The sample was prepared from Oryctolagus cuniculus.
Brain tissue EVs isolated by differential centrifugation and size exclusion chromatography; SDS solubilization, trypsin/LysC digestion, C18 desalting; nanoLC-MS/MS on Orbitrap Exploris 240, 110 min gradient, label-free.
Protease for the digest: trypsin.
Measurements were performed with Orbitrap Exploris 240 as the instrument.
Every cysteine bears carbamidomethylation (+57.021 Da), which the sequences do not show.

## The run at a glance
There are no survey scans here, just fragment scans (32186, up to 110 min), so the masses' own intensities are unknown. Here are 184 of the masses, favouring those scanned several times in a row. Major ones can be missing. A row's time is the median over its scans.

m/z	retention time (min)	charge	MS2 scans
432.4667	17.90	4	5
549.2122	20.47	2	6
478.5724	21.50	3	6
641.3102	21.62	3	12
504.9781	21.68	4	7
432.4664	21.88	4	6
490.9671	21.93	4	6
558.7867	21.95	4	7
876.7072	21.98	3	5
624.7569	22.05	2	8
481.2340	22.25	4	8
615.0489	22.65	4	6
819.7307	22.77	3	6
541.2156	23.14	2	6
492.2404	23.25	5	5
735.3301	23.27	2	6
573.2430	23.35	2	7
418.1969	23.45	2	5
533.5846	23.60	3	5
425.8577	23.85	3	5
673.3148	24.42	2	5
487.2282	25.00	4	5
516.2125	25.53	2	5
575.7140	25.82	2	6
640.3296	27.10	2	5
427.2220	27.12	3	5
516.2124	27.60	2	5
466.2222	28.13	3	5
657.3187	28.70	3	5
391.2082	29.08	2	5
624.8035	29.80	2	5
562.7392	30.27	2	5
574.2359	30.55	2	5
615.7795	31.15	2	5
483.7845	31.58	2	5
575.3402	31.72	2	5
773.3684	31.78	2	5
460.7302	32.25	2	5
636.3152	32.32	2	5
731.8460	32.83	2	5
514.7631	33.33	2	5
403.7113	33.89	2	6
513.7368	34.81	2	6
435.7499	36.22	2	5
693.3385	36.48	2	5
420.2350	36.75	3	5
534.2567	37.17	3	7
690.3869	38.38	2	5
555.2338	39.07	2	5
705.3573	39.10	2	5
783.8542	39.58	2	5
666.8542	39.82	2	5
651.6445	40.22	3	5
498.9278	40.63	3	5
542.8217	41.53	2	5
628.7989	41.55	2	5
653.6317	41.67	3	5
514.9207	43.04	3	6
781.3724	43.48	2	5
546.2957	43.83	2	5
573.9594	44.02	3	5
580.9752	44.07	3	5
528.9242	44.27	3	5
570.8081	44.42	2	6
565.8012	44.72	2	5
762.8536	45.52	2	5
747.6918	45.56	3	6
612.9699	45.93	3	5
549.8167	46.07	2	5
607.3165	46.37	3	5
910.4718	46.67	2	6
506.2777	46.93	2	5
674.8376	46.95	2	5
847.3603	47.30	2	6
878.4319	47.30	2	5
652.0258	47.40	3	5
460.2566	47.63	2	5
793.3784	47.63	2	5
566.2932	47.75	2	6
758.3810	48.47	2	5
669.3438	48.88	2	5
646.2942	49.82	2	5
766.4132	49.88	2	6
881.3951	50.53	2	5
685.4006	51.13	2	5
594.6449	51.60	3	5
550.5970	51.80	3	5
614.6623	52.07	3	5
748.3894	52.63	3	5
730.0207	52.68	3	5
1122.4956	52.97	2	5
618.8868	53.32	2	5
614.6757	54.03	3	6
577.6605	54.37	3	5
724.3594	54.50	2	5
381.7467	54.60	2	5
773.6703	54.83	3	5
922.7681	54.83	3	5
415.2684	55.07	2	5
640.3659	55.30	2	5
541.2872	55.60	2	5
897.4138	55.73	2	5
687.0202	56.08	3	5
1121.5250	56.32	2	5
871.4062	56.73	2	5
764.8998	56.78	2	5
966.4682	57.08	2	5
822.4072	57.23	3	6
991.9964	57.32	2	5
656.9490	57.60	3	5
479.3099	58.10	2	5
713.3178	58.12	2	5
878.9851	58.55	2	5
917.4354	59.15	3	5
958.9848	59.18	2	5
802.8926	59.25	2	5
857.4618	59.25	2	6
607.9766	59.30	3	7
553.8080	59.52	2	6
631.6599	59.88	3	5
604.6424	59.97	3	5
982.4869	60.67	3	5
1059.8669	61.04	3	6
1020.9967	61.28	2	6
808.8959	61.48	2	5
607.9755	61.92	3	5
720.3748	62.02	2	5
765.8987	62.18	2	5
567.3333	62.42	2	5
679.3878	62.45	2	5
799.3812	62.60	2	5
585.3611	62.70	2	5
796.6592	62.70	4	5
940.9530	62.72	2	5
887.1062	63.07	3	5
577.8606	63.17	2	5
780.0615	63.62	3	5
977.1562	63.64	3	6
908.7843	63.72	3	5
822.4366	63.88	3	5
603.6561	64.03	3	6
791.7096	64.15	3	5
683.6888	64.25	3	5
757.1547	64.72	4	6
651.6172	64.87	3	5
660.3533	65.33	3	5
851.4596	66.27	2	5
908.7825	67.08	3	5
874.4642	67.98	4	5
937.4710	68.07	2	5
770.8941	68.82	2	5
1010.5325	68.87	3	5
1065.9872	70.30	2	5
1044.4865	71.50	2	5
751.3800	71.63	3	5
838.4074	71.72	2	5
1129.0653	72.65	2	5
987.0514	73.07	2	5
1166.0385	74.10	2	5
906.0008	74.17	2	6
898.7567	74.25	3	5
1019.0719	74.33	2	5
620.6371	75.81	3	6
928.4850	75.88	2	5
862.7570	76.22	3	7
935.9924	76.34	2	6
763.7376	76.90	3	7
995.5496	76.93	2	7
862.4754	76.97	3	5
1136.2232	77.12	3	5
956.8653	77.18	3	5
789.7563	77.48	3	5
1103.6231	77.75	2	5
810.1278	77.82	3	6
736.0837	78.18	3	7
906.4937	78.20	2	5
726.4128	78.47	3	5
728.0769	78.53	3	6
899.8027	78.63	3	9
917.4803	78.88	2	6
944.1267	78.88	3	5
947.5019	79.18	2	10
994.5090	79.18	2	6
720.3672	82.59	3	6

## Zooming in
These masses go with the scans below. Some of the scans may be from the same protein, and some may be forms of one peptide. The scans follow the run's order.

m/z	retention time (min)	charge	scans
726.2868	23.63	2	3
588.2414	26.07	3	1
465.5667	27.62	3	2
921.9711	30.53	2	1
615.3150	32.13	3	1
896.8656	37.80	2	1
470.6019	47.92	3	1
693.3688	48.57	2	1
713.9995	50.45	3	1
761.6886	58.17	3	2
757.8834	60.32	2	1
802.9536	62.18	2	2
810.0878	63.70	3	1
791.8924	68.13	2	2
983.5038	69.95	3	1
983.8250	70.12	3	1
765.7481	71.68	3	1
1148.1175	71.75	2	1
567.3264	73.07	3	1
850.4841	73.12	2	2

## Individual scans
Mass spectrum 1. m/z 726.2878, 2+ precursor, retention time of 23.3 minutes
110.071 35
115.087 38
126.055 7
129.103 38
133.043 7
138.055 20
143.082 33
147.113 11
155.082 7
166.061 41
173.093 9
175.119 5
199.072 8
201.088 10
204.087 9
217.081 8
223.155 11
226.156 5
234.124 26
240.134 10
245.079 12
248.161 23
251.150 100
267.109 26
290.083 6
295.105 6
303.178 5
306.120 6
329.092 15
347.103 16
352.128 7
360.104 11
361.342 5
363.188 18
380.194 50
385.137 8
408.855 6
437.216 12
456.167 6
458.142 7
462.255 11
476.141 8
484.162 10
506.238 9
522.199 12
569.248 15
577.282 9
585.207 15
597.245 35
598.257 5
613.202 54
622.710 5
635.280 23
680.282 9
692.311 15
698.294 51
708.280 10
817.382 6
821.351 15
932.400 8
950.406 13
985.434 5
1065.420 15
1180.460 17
Peptide call: AAEDDEEDDVDTK (confidence 0.99)
Source protein: Prothymosin alpha (A0A5F9CZF0)
Ion assignments: y1 (147.113), y2 (248.161), y3 (363.188), y4 (462.255), y5 (577.282), y6 (692.311), y7 (821.351), y8 (950.406), y9 (1065.420), y10 (1180.460), b2 (143.082), y1-H2O (129.103), b5-H2O (484.162), b6-H2O (613.202), a2 (115.087), int. EDD (360.104)

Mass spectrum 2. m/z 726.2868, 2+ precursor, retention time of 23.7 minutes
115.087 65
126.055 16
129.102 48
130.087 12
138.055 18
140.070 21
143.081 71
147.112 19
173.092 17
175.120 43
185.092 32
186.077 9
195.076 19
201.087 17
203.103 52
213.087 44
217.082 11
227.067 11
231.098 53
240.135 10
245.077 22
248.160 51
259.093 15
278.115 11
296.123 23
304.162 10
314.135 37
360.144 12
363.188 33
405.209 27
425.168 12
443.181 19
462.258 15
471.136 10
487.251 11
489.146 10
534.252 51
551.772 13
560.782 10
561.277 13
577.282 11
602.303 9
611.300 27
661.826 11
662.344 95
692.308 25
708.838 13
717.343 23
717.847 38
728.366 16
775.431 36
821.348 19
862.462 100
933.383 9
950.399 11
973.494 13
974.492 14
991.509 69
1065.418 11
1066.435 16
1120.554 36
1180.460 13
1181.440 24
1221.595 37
Same precursor as scan 1 and at about the same time. Shared peaks include scan 1's y3, y4, y5, y6, y7, y8, y9 and y10.
Peptide call: AAEDDEEDDVDTK (confidence 0.99)
Source protein: Prothymosin alpha (A0A5F9CZF0)
Ion assignments: y1 (147.112), y2 (248.160), y3 (363.188), y4 (462.258), y5 (577.282), y6 (692.308), y7 (821.348), y8 (950.399), y9 (1065.418), y10 (1180.460), b2 (143.081), y1-H2O (129.102), y1-NH3 (130.087), y8-NH3 (933.383), a2 (115.087), int. EDDE (489.146)
Looks chimeric with: ETTEESIKETER/2 at m/z 726.34, with y1 (175.120), b2 (231.098), y2 (304.162), y3 (405.209), y4 (534.252), y5 (662.344), y6 (775.431), y7 (862.462), y8 (991.509), y9 (1120.554), y10 (1221.595)

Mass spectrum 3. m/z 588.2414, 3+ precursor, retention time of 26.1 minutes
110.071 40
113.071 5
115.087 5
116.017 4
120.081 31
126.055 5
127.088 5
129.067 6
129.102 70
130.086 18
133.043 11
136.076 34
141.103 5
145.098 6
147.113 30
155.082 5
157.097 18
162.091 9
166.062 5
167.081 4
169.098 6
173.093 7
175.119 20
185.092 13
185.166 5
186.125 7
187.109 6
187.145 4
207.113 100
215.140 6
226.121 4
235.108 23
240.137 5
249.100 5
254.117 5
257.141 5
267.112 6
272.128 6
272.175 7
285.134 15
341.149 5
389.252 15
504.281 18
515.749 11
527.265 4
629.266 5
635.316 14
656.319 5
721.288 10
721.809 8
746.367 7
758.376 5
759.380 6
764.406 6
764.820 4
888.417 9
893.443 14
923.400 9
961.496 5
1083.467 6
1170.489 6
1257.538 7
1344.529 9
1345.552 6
Peptide call: SFSPSSSCCQMN(+0.98)GGKK (confidence 0.99)
Source protein: aldehyde oxidase (AOX3, A0A5F9CFN6)
Ion assignments: y1 (147.113), y4 (389.252), y5 (504.281), y6 (635.316), y8 (923.400), y10 (1170.489), y11^2+ (629.266), y12 (1344.529), y13^2+ (721.288), y14^2+ (764.820), b2 (235.108), y1-H2O (129.102), y1-NH3 (130.086), a2 (207.113), imm. F (120.081), imm. C(cam) (133.043)

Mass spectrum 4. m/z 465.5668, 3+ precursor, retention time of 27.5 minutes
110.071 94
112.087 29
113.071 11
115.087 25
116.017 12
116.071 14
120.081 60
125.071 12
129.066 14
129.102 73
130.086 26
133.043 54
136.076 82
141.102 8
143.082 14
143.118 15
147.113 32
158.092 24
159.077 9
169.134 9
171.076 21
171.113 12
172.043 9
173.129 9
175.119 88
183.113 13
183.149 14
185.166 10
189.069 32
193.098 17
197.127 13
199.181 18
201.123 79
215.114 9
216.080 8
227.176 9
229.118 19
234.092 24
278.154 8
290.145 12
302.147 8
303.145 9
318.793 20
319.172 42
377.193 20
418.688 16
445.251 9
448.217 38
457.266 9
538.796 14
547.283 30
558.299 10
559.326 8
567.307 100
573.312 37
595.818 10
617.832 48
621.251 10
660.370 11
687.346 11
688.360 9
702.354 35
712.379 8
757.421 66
Peptide call: CTGYRPIVESGR (confidence 0.99)
Source protein: aldehyde oxidase (AOX3, A0A5F9CFN6)
Ion assignments: y1 (175.119), y3 (319.172), y4 (448.217), y5 (547.283), y6 (660.370), y7 (757.421), y8^2+ (457.266), y9^2+ (538.796), y10^2+ (567.307), y11^2+ (617.832), y1-NH3 (158.092), y2-NH3 (215.114), y3-NH3 (302.147), y10-H2O^2+ (558.299), b5-NH3 (621.251), a1 (133.043), a2 (234.092), int. TG (159.077), int. VE-CO (201.123), int. VE (229.118), int. GYR (377.193), imm. R-NH3 (112.087), imm. Y (136.076)

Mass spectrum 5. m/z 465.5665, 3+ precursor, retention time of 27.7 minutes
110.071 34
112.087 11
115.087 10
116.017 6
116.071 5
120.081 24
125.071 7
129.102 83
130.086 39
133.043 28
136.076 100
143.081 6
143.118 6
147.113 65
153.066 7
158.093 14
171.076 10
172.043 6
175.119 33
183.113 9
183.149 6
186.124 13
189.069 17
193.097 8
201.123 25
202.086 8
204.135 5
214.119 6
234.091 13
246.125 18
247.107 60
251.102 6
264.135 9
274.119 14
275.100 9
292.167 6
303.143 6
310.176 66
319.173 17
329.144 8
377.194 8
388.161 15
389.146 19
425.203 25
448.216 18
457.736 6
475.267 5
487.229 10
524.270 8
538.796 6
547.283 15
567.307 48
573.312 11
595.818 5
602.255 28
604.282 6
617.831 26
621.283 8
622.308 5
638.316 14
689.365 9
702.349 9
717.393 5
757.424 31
The same precursor as scan 4 and at about the same time. The peaks in common include scan 4's y1, y3, y4, y5, y7, y9^2+, y10^2+ and y11^2+.
Peptide call: CTGYRPIVESGR (confidence 0.99)
Source protein: aldehyde oxidase (AOX3, A0A5F9CFN6)
Ion assignments: y1 (175.119), y3 (319.173), y4 (448.216), y5 (547.283), y7 (757.424), y9^2+ (538.796), y10^2+ (567.307), y11^2+ (617.831), y1-NH3 (158.093), a1 (133.043), a2 (234.091), int. GYR (377.194), imm. R-NH3 (112.087), imm. Y (136.076)

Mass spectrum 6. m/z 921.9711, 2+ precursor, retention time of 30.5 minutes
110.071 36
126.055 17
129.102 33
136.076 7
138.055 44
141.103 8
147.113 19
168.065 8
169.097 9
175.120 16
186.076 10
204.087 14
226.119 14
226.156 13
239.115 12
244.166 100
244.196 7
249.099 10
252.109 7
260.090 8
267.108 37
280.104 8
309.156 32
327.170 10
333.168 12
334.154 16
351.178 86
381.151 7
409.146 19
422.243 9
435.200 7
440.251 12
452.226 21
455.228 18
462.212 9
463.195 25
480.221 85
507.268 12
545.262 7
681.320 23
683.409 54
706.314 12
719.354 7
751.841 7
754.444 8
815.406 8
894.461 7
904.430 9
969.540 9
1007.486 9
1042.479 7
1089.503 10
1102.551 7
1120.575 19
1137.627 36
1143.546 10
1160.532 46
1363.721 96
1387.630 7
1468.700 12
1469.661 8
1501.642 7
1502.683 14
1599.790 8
Peptide call: VNHEPEPASGAAPGATIPK (confidence 0.99)
Source protein: Bridging integrator 1 (BIN1, G1T894)
Ion assignments: y1 (147.113), y2 (244.166), y7 (683.409), y8 (754.444), y11 (969.540), y13 (1137.627), y15 (1363.721), y17^2+ (815.406), b3 (351.178), b4 (480.221), b6 (706.314), b11 (1089.503), b12 (1160.532), b17 (1599.790), y1-H2O (129.102), y2-H2O (226.156), b3-H2O (333.168), b3-NH3 (334.154), b4-H2O (462.212), b4-NH3 (463.195), b16-H2O (1468.700), b16-NH3 (1469.661), a4 (452.226), int. PA-CO (141.103), int. PA (169.097), int. APG (226.119), int. HE-CO (239.115), int. HE-H2O (249.099), int. NH (252.109), int. HE (267.108), int. NHE (381.151), int. PGATI (440.251), int. PASGAA (455.228), imm. H (110.071)

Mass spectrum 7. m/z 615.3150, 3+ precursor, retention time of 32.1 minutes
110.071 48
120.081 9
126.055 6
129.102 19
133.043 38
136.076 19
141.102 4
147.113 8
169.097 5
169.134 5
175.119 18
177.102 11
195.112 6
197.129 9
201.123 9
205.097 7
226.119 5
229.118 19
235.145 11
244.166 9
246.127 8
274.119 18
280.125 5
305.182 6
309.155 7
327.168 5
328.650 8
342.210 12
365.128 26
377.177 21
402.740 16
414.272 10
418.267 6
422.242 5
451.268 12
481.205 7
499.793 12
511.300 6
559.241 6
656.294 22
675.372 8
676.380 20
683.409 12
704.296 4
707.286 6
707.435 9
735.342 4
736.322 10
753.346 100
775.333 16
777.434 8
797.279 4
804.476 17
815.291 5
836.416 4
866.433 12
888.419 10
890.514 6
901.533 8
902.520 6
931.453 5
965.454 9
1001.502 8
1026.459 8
Peptide call: VN(+0.98)HEPEPASGAAPGATIPK (confidence 0.35); VNHEPEPASGAAPGATIPK selected as M+1 (confidence 0.15); something unlisted (confidence 0.50)
Source protein: Bridging integrator 1 (BIN1, G1T894), if the peptide is right
Ion assignments for the first candidate: y1 (147.113), y2 (244.166), y7 (683.409), y7^2+ (342.210), b4 (481.205), y1-H2O (129.102), b16-H2O^2+ (735.342), imm. H (110.071)

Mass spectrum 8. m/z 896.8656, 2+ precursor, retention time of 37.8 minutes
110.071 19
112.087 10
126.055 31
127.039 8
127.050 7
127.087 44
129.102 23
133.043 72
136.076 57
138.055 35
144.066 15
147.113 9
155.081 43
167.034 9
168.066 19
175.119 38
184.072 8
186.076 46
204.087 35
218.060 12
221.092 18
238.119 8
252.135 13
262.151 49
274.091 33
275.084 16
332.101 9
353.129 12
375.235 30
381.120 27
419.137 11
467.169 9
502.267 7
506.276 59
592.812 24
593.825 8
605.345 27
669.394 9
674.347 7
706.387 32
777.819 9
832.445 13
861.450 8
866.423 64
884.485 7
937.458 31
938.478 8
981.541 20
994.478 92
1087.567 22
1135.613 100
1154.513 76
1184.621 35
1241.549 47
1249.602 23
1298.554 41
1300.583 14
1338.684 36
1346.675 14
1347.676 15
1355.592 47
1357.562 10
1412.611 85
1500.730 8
Peptide call: YGCGGGSCGACTVMISR (confidence 0.99)
Source protein: aldehyde oxidase (AOX3, A0A5F9CFN6)
Ion assignments: y1 (175.119), y2 (262.151), y3 (375.235), y4 (506.276), y5 (605.345), y6 (706.387), y7 (866.423), y8 (937.458), y9 (994.478), y10 (1154.513), y11 (1241.549), y12 (1298.554), y13 (1355.592), y14 (1412.611), b2 (221.092), b3 (381.120), y15-H2O^2+ (777.819), a3 (353.129), int. GC (218.060), int. GCGG (332.101), imm. R-NH3 (112.087), imm. C(cam) (133.043), imm. Y (136.076)

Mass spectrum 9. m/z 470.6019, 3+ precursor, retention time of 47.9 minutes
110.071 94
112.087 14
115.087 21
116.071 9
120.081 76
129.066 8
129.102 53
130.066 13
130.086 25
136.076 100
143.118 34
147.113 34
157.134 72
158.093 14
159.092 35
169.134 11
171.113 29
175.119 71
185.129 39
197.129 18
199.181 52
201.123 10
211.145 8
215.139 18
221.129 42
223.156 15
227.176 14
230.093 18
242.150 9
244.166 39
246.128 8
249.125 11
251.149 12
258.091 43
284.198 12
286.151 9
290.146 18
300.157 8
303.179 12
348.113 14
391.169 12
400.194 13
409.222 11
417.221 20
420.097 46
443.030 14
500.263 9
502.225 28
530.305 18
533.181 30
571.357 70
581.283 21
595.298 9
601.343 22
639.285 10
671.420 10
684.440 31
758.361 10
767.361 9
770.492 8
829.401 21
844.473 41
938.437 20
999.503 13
Peptide call: ALLLGLACNHSLK (confidence 0.90)
Source protein: Capping protein regulator and myosin 1 linker 1 (CARMIL1, G1T6Z1)
Ion assignments: y1 (147.113), y6 (758.361), y7 (829.401), y9 (999.503), b2 (185.129), y1-H2O (129.102), y1-NH3 (130.086), a2 (157.134), imm. H (110.071)

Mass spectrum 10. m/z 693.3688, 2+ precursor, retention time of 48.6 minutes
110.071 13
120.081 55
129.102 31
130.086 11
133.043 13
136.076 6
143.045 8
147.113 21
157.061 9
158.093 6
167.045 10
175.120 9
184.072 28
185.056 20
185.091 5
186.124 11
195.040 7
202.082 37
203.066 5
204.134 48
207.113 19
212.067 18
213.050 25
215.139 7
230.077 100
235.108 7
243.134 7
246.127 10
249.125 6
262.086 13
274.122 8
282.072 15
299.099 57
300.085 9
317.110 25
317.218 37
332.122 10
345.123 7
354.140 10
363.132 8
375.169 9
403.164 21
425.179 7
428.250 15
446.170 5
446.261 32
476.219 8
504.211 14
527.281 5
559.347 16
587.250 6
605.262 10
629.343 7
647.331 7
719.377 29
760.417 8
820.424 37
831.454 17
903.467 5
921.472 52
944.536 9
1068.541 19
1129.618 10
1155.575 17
Peptide call: QQNALAIVNAGMR (confidence 0.90)
Source protein: aldehyde oxidase (AOX3, A0A5F9CFN6)
Ion assignments: y1 (175.120), y6 (647.331), y7 (760.417), y8 (831.454), y9 (944.536), y11 (1129.618), y12^2+ (629.343), y1-NH3 (158.093), b3-NH3 (354.140), b4-NH3 (425.179)
Looks chimeric with: NDSFTTCIELGK/2 at m/z 692.82, with y1 (147.113), y2 (204.134), b2 (230.077), b3 (317.110), y3 (317.218), y4 (446.261), y5 (559.347), y6 (719.377), y7 (820.424), y8 (921.472), y9 (1068.541), y10 (1155.575)

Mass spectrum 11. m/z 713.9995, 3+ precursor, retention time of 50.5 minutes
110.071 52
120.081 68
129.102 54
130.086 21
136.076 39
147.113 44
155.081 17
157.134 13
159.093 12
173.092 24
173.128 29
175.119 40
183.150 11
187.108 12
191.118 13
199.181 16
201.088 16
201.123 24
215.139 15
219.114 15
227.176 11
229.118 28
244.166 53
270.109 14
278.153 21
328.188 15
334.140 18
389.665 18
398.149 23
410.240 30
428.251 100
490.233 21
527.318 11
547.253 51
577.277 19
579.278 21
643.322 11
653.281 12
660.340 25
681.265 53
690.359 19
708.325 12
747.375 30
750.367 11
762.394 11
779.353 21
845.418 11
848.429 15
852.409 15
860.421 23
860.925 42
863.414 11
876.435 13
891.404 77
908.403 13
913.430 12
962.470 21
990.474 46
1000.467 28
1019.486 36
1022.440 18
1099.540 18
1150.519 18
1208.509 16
Peptide call: MEHPDAPLVMGNTSLGPDMK (confidence 0.99)
Source protein: aldehyde oxidase (AOX3, A0A5F9CFN6)
Ion assignments: y1 (147.113), y2 (278.153), y4 (490.233), y5 (547.253), y6 (660.340), y7 (747.375), y8 (848.429), y9 (962.470), y10 (1019.486), y11 (1150.519), b3 (398.149), b6 (681.265), b7^2+ (389.665), b8 (891.404), b9 (990.474), y1-H2O (129.102), y1-NH3 (130.086), y6-NH3 (643.322), y17-NH3^2+ (863.414), parent-NH3^3+ (708.325), int. GPD (270.109), imm. H (110.071)

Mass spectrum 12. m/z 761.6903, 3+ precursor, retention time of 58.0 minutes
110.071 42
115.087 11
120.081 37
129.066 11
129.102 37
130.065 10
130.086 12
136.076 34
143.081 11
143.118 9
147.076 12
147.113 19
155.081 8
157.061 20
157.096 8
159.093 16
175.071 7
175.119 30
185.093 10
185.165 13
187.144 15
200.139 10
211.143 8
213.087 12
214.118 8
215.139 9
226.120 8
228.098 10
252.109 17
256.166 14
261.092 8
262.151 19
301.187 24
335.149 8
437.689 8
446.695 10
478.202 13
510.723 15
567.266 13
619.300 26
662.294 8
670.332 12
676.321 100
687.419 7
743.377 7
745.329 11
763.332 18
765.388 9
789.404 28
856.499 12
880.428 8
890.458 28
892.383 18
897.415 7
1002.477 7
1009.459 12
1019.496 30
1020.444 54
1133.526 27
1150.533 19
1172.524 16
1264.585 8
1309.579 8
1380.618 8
Peptide call: NHPEPSTEQLMETLGGNLCR (confidence 0.99)
Source protein: aldehyde oxidase (AOX3, A0A5F9CFN6)
Ion assignments: y1 (175.119), y2 (335.149), y5 (619.300), y6 (676.321), y7 (789.404), y8 (890.458), y9 (1019.496), y10 (1150.533), b2 (252.109), b4 (478.202), b6 (662.294), b7 (763.332), b8 (892.383), b8^2+ (446.695), b9 (1020.444), b9^2+ (510.723), b10 (1133.526), b10^2+ (567.266), y9-NH3 (1002.477), b7-H2O (745.329), b8-H2O^2+ (437.689), int. PS-CO (157.096), int. PS (185.093), int. TL-CO (187.144), int. TL (215.139), int. ME (261.092), imm. H (110.071)

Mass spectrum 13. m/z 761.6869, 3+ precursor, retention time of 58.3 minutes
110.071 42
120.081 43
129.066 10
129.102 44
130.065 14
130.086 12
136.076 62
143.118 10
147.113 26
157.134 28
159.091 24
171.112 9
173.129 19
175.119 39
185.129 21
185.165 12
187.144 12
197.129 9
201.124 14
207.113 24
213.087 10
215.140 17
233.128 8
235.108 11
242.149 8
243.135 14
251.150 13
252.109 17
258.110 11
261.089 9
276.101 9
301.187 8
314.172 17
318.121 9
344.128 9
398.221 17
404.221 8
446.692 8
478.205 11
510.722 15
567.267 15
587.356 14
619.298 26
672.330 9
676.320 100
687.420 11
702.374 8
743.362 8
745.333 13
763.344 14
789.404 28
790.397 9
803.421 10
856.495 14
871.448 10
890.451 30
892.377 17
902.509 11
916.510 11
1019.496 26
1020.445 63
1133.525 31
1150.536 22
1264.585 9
The same precursor as scan 12 and at about the same time. Recurring here: scan 12's b10^2+, y1, y5, y6, y7, y8, y9 and y10.
Peptide call: NHPEPSTEQLMETLGGNLCR (confidence 0.99)
Source protein: aldehyde oxidase (AOX3, A0A5F9CFN6)
Ion assignments: y1 (175.119), y5 (619.298), y6 (676.320), y7 (789.404), y8 (890.451), y9 (1019.496), y10 (1150.536), b2 (252.109), b4 (478.205), b7 (763.344), b8 (892.377), b8^2+ (446.692), b9 (1020.445), b9^2+ (510.722), b10 (1133.525), b10^2+ (567.267), y2-NH3 (318.121), b7-H2O (745.333), int. LG-CO (143.118), int. LG (171.112), int. TL-CO (187.144), int. TL-H2O (197.129), int. TL (215.140), int. QL (242.149), int. EQ (258.110), int. ME (261.089), imm. H (110.071)

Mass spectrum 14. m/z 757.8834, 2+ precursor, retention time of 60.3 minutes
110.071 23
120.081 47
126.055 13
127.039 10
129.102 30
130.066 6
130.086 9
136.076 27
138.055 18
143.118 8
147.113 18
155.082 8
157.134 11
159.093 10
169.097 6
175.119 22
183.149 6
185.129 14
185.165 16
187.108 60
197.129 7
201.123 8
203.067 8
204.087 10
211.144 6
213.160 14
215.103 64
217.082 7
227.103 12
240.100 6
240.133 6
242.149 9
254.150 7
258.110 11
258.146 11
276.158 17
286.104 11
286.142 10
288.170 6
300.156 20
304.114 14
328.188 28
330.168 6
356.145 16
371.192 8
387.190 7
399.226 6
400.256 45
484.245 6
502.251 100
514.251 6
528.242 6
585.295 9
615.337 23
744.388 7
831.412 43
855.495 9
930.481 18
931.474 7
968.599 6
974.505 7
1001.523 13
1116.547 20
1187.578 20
Peptide call: DVLADAVSELPEEK (confidence 0.99)
Source protein: aldehyde oxidase (AOX3, A0A5F9CFN6)
Ion assignments: y1 (147.113), y2 (276.158), y4 (502.251), y5 (615.337), y6 (744.388), y7 (831.412), y8 (930.481), y9 (1001.523), y10 (1116.547), y11 (1187.578), b2 (215.103), b3 (328.188), b4 (399.226), b5 (514.251), b6 (585.295), y1-H2O (129.102), y1-NH3 (130.086), y2-H2O (258.146), y3-H2O (387.190), y4-H2O (484.245), a2 (187.108), int. LA-CO (157.134), int. LP-CO (183.149), int. LA (185.129), int. VL-CO (185.165), int. LP (211.144), int. VL (213.160), int. SE (217.082), int. PE (227.103), int. ADA (258.110), int. DAV (286.142), int. LAD (300.156), int. SEL (330.168), int. PEE (356.145), int. LADA (371.192)

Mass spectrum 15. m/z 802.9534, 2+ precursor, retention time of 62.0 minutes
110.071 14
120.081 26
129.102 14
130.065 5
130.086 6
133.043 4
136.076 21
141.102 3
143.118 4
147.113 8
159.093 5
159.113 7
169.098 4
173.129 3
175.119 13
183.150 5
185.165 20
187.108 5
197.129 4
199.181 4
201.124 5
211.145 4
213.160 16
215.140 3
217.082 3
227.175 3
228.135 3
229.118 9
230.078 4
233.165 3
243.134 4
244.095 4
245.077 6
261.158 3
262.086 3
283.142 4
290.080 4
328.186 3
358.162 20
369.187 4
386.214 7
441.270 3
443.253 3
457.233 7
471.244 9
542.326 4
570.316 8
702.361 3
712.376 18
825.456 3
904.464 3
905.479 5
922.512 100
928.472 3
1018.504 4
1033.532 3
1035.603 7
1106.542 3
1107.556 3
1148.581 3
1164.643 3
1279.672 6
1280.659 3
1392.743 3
Peptide call: LVLDEIPLPASAPGGR (confidence 0.99)
Source protein: aldehyde oxidase (AOX3, A0A5F9CFN6)
Ion assignments: y1 (175.119), y4 (386.214), y8 (712.376), y9 (825.456), y10 (922.512), y11 (1035.603), y12 (1164.643), y13 (1279.672), y14 (1392.743), b2 (213.160), b4 (441.270), b5 (570.316), y4-NH3 (369.187), y10-NH3 (905.479), a2 (185.165), int. PA-CO (141.102), int. PA (169.098), int. IP-CO (183.150), int. LD-CO (201.124), int. IP (211.145), int. EI-CO (215.140), int. DE-CO (217.082), int. LD (229.118), int. EI (243.134), int. DE (245.077), int. APGG (283.142), int. VLD (328.186), int. LDE (358.162), int. VLDE (457.233), int. LDEI (471.244)

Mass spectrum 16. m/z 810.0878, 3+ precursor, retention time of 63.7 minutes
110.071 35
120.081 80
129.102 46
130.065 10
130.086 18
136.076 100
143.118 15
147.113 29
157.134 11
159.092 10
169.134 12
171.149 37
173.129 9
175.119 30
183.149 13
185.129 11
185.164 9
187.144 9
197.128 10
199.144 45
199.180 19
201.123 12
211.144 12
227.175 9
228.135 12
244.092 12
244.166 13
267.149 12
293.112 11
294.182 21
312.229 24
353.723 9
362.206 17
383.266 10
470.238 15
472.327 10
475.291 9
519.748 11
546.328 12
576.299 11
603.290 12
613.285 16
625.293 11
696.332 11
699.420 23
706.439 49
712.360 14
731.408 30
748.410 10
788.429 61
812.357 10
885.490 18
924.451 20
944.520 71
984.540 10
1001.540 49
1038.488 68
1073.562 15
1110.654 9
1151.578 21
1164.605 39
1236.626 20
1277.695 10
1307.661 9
Peptide call: DGTHTIADLNILYGGVGPTTVSAR (confidence 0.90)
Source protein: aldehyde oxidase (AOX3, A0A5F9CFN6)
Ion assignments: y1 (175.119), y7 (731.408), y8 (788.429), y10 (944.520), y11 (1001.540), y12 (1164.605), y13 (1277.695), b6 (625.293), b7 (696.332), b9 (924.451), b10 (1038.488), b10^2+ (519.748), b11 (1151.578), b11^2+ (576.299), int. IA-CO (157.134), int. TV-CO (173.129), int. IA (185.129), int. IL-CO (199.180), int. TV (201.123), int. IL (227.175), int. LN (228.135), imm. H (110.071), imm. Y (136.076)

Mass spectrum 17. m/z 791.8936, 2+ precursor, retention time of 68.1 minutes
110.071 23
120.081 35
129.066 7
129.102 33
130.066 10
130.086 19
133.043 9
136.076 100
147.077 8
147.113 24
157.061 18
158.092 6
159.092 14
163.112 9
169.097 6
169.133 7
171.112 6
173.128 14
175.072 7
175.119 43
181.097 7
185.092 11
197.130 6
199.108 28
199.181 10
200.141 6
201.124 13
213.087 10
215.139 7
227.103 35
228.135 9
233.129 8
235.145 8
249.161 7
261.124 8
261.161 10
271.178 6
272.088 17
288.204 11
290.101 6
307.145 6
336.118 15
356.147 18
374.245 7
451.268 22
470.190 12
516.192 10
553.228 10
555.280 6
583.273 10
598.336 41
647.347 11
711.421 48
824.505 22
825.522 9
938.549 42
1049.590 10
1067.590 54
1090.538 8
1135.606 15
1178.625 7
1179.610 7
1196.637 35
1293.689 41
Peptide call: SSDPEENLLFYLR (confidence 0.99)
Source protein: aldehyde oxidase (AOX3, A0A5F9CFN6)
Ion assignments: y1 (175.119), y2 (288.204), y3 (451.268), y4 (598.336), y5 (711.421), y6 (824.505), y7 (938.549), y8 (1067.590), y9 (1196.637), y10 (1293.689), y10^2+ (647.347), b2 (175.072), b3 (290.101), b5 (516.192), y1-NH3 (158.092), y2-NH3 (271.178), y8-H2O (1049.590), y9-H2O (1178.625), y9-NH3 (1179.610), b2-H2O (157.061), b3-H2O (272.088), a2 (147.077), int. DP-CO (185.092), int. PE-CO (199.108), int. NL-CO (200.141), int. DP (213.087), int. PE (227.103), int. NL (228.135), int. LF (261.161), int. PEE (356.147), int. LLF (374.245), int. PEEN (470.190), int. PEENL (583.273), imm. F (120.081), imm. Y (136.076)

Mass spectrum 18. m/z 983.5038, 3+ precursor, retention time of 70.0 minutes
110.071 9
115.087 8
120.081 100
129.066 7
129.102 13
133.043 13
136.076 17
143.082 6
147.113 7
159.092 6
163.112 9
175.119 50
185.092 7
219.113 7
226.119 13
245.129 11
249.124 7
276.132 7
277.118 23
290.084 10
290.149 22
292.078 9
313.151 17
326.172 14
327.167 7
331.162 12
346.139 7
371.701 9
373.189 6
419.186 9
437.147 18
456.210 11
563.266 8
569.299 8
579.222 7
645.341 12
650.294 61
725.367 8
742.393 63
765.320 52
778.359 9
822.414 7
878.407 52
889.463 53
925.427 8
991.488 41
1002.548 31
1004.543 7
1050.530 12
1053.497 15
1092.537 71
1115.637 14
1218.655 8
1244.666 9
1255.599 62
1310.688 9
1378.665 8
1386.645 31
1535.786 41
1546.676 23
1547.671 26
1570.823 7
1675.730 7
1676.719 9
Peptide call: LYDKEEFQPLDPTQELIFPPELMR (confidence 0.90)
Source protein: aldehyde oxidase (AOX3, A0A5F9CFN6)
Ion assignments: y1 (175.119), y5 (645.341), y6 (742.393), y6^2+ (371.701), y7 (889.463), y8 (1002.548), y9 (1115.637), y10 (1244.666), y13 (1570.823), b6 (778.359), b7 (925.427), b8 (1053.497), b11 (1378.665), y6-NH3 (725.367), int. PLD (326.172), int. PTQ (327.167), int. FQP (373.189), int. PTQE (456.210), int. PTQEL (569.299), imm. F (120.081), imm. Y (136.076)
Looks chimeric with: AAFECMYTLLDSCLDR/2 at m/z 982.93, with b2 (143.082), b3 (290.149), y4 (563.266), b5 (579.222), y5 (650.294), y6 (765.320), y7 (878.407), y8 (991.488), y9 (1092.537), y10 (1255.599), y11 (1386.645), y12 (1546.676), b14 (1675.730)

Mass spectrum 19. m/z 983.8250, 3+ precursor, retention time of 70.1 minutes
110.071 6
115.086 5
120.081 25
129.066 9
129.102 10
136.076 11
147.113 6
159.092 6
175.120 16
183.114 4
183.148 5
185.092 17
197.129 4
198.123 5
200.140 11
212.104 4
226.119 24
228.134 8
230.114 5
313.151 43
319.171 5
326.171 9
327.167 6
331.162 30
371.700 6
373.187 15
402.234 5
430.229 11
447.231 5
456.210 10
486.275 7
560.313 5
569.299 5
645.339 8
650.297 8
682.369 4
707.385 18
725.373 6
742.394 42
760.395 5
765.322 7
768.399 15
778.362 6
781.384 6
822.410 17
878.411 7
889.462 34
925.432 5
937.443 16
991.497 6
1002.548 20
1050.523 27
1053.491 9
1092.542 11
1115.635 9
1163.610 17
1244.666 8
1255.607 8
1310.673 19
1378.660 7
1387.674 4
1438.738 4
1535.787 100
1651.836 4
Peptide call: LYDKEEFQPLDPTQELIFPPELMR selected as M+1 (confidence 0.55); LYDKEEFQPLDPTQ(+0.98)ELIFPPELMR (confidence 0.35)
Source protein: aldehyde oxidase (AOX3, A0A5F9CFN6)
Ion assignments for the first candidate: y1 (175.120), y5 (645.339), y6 (742.394), y6^2+ (371.700), y7 (889.462), y8 (1002.548), y9 (1115.635), y10 (1244.666), b6 (778.362), b7 (925.432), b8 (1053.491), b11 (1378.660), b23^2+ (1387.674), y6-NH3 (725.373), int. PLD (326.171), int. PTQ (327.167), int. FQP (373.187), int. PTQE (456.210), int. FQPL (486.275), imm. F (120.081), imm. Y (136.076)

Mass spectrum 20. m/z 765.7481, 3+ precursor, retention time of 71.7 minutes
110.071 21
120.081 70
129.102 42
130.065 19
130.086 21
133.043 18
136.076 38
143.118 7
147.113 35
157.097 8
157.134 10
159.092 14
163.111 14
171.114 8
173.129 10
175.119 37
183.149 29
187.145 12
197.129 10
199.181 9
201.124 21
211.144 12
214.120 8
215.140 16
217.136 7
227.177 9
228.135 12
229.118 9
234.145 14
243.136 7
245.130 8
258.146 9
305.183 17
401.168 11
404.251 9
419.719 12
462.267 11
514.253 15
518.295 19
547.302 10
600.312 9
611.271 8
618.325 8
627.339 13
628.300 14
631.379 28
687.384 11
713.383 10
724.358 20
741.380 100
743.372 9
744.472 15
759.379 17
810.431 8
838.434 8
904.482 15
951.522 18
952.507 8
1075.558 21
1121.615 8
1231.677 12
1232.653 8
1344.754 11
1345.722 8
Peptide call: LPTSDLNPILGVGNCILNVASK (confidence 0.99)
Source protein: aldehyde oxidase (AOX3, A0A5F9CFN6)
Ion assignments: y1 (147.113), y2 (234.145), y3 (305.183), y4 (404.251), y5 (518.295), y6 (631.379), y7 (744.472), y8 (904.482), y10 (1075.558), b2 (211.144), b5 (514.253), b6 (627.339), b7 (741.380), b8 (838.434), b9 (951.522), b11 (1121.615), y1-H2O (129.102), y1-NH3 (130.086), b7-NH3 (724.358), a2 (183.149), a7 (713.383), int. LG-CO (143.118), int. GV (157.097), int. LG (171.114), int. IL-CO (199.181), int. DL-CO (201.124), int. NV (214.120), int. IL (227.177), int. LN (228.135), int. DL (229.118), int. VAS (258.146), int. PTSD (401.168), imm. C(cam) (133.043)

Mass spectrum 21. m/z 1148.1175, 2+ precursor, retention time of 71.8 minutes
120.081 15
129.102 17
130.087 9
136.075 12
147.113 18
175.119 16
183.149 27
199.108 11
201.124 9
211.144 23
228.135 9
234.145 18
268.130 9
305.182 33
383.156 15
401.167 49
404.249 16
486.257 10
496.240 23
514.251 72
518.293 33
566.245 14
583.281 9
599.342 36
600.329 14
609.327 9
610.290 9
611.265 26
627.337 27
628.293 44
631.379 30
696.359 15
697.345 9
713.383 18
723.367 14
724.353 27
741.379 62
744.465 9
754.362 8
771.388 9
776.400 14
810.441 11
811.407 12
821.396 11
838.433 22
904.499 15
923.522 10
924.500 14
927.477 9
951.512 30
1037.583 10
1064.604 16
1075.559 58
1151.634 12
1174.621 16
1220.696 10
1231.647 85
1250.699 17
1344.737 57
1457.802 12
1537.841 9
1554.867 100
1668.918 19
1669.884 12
Same neutral mass as scan 20, at another charge and at about the same time. The peaks in common include that scan's y2, y3, y4, y5, y6, y7, y8 and y10.
Peptide call: LPTSDLNPILGVGNCILNVASK (confidence 0.98)
Source protein: aldehyde oxidase (AOX3, A0A5F9CFN6)
Ion assignments: y1 (147.113), y2 (234.145), y3 (305.182), y4 (404.249), y5 (518.293), y6 (631.379), y7 (744.465), y8 (904.499), y10 (1075.559), y11 (1174.621), y12 (1231.647), y13 (1344.737), y14 (1457.802), y15 (1554.867), y16 (1668.918), b2 (211.144), b5 (514.251), b6 (627.337), b7 (741.379), b8 (838.433), b9 (951.512), b10 (1064.604), b12 (1220.696), y1-H2O (129.102), y1-NH3 (130.087), y15-NH3 (1537.841), b5-H2O (496.240), b6-H2O (609.327), b7-H2O (723.367), b7-NH3 (724.353), b8-NH3 (821.396), a2 (183.149), a5 (486.257), a6 (599.342), a7 (713.383), a8 (810.441), a9 (923.522), int. PT (199.108), int. LN (228.135), int. PTSD (401.167), int. PTSDLN (628.293)

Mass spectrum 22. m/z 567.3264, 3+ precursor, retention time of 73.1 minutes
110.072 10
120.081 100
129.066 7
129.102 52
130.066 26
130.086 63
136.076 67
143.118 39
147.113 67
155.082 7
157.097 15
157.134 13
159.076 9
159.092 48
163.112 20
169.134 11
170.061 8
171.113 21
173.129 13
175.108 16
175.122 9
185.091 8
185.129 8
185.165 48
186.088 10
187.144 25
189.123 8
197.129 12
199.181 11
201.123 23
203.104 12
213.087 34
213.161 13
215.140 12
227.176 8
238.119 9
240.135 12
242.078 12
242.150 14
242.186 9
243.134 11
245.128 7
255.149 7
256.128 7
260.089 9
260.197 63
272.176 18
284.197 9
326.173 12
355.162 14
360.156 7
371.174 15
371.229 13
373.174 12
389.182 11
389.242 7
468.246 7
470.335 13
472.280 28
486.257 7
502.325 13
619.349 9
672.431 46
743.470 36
Peptide call: TTWISPGTLAGLLELK (confidence 0.99)
Source protein: aldehyde oxidase (AOX3, A0A5F9CFN6)
Ion assignments: y1 (147.113), y2 (260.197), y3 (389.242), y4 (502.325), y6 (672.431), y7 (743.470), b2 (203.104), b3 (389.182), y1-H2O (129.102), y1-NH3 (130.086), y2-H2O (242.186), y3-H2O (371.229), b2-H2O (185.091), b3-H2O (371.174), a2 (175.108), int. PGT-H2O (238.119), int. LAG (242.150), int. PGT (256.128), int. GLL (284.197), imm. W (159.092)

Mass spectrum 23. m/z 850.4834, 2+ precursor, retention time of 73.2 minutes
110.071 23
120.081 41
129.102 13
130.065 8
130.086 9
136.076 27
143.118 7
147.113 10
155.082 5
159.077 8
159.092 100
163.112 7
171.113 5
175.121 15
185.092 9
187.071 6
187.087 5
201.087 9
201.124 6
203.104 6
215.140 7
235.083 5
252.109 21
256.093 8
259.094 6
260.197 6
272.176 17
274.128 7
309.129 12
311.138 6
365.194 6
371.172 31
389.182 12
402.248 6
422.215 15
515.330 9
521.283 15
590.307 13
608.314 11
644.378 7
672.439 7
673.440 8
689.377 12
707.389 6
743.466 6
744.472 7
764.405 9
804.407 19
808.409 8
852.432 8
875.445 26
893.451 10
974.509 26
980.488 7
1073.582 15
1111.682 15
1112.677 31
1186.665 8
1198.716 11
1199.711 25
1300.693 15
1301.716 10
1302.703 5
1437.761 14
The same neutral mass as scan 22, at another charge and at about the same time. The peaks in common include scan 22's b2, b3, y1, y2, y6 and y7.
Peptide call: TTWISPGTLAGLLELK (confidence 0.99)
Source protein: aldehyde oxidase (AOX3, A0A5F9CFN6)
Ion assignments: y1 (147.113), y2 (260.197), y6 (672.439), y7 (743.466), y11 (1111.682), y12 (1198.716), b2 (203.104), b3 (389.182), y1-H2O (129.102), y1-NH3 (130.086), b2-H2O (185.092), b3-H2O (371.172), imm. W (159.092)

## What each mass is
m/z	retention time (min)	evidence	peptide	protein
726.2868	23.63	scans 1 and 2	AAEDDEEDDVDTK	Prothymosin alpha (A0A5F9CZF0)
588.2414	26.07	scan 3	SFSPSSSCCQMN(+0.98)GGKK	AOX3
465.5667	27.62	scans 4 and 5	CTGYRPIVESGR	AOX3
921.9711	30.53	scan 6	VNHEPEPASGAAPGATIPK	BIN1
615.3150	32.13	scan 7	VN(+0.98)HEPEPASGAAPGATIPK (only a guess)	BIN1, if the peptide is right
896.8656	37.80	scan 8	YGCGGGSCGACTVMISR	AOX3
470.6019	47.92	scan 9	ALLLGLACNHSLK	CARMIL1
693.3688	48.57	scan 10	QQNALAIVNAGMR	AOX3
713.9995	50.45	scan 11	MEHPDAPLVMGNTSLGPDMK	AOX3
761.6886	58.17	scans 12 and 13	NHPEPSTEQLMETLGGNLCR	AOX3
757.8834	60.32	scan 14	DVLADAVSELPEEK	AOX3
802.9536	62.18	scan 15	LVLDEIPLPASAPGGR	AOX3
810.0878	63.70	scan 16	DGTHTIADLNILYGGVGPTTVSAR	AOX3
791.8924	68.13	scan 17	SSDPEENLLFYLR	AOX3
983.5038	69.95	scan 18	LYDKEEFQPLDPTQELIFPPELMR	AOX3
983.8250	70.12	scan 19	LYDKEEFQPLDPTQELIFPPELMR selected as M+1 (uncertain)	AOX3
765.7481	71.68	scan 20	LPTSDLNPILGVGNCILNVASK	AOX3
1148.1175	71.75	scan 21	LPTSDLNPILGVGNCILNVASK	AOX3
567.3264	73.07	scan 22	TTWISPGTLAGLLELK	AOX3
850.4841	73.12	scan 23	TTWISPGTLAGLLELK	AOX3

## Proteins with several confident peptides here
- Scans 3, 4, 5, 8, 10, 11, 12, 13, 14, 15, 16, 17, 18, 19, 20, 21, 22 and 23: 13 peptides of aldehyde oxidase (AOX3, A0A5F9CFN6). These scans cover residues 23-35, 45-61, 134-181, 201-224, 241-276, 317-330, 363-384, 434-446, 451-474 and 496-511 of its 1335 residues.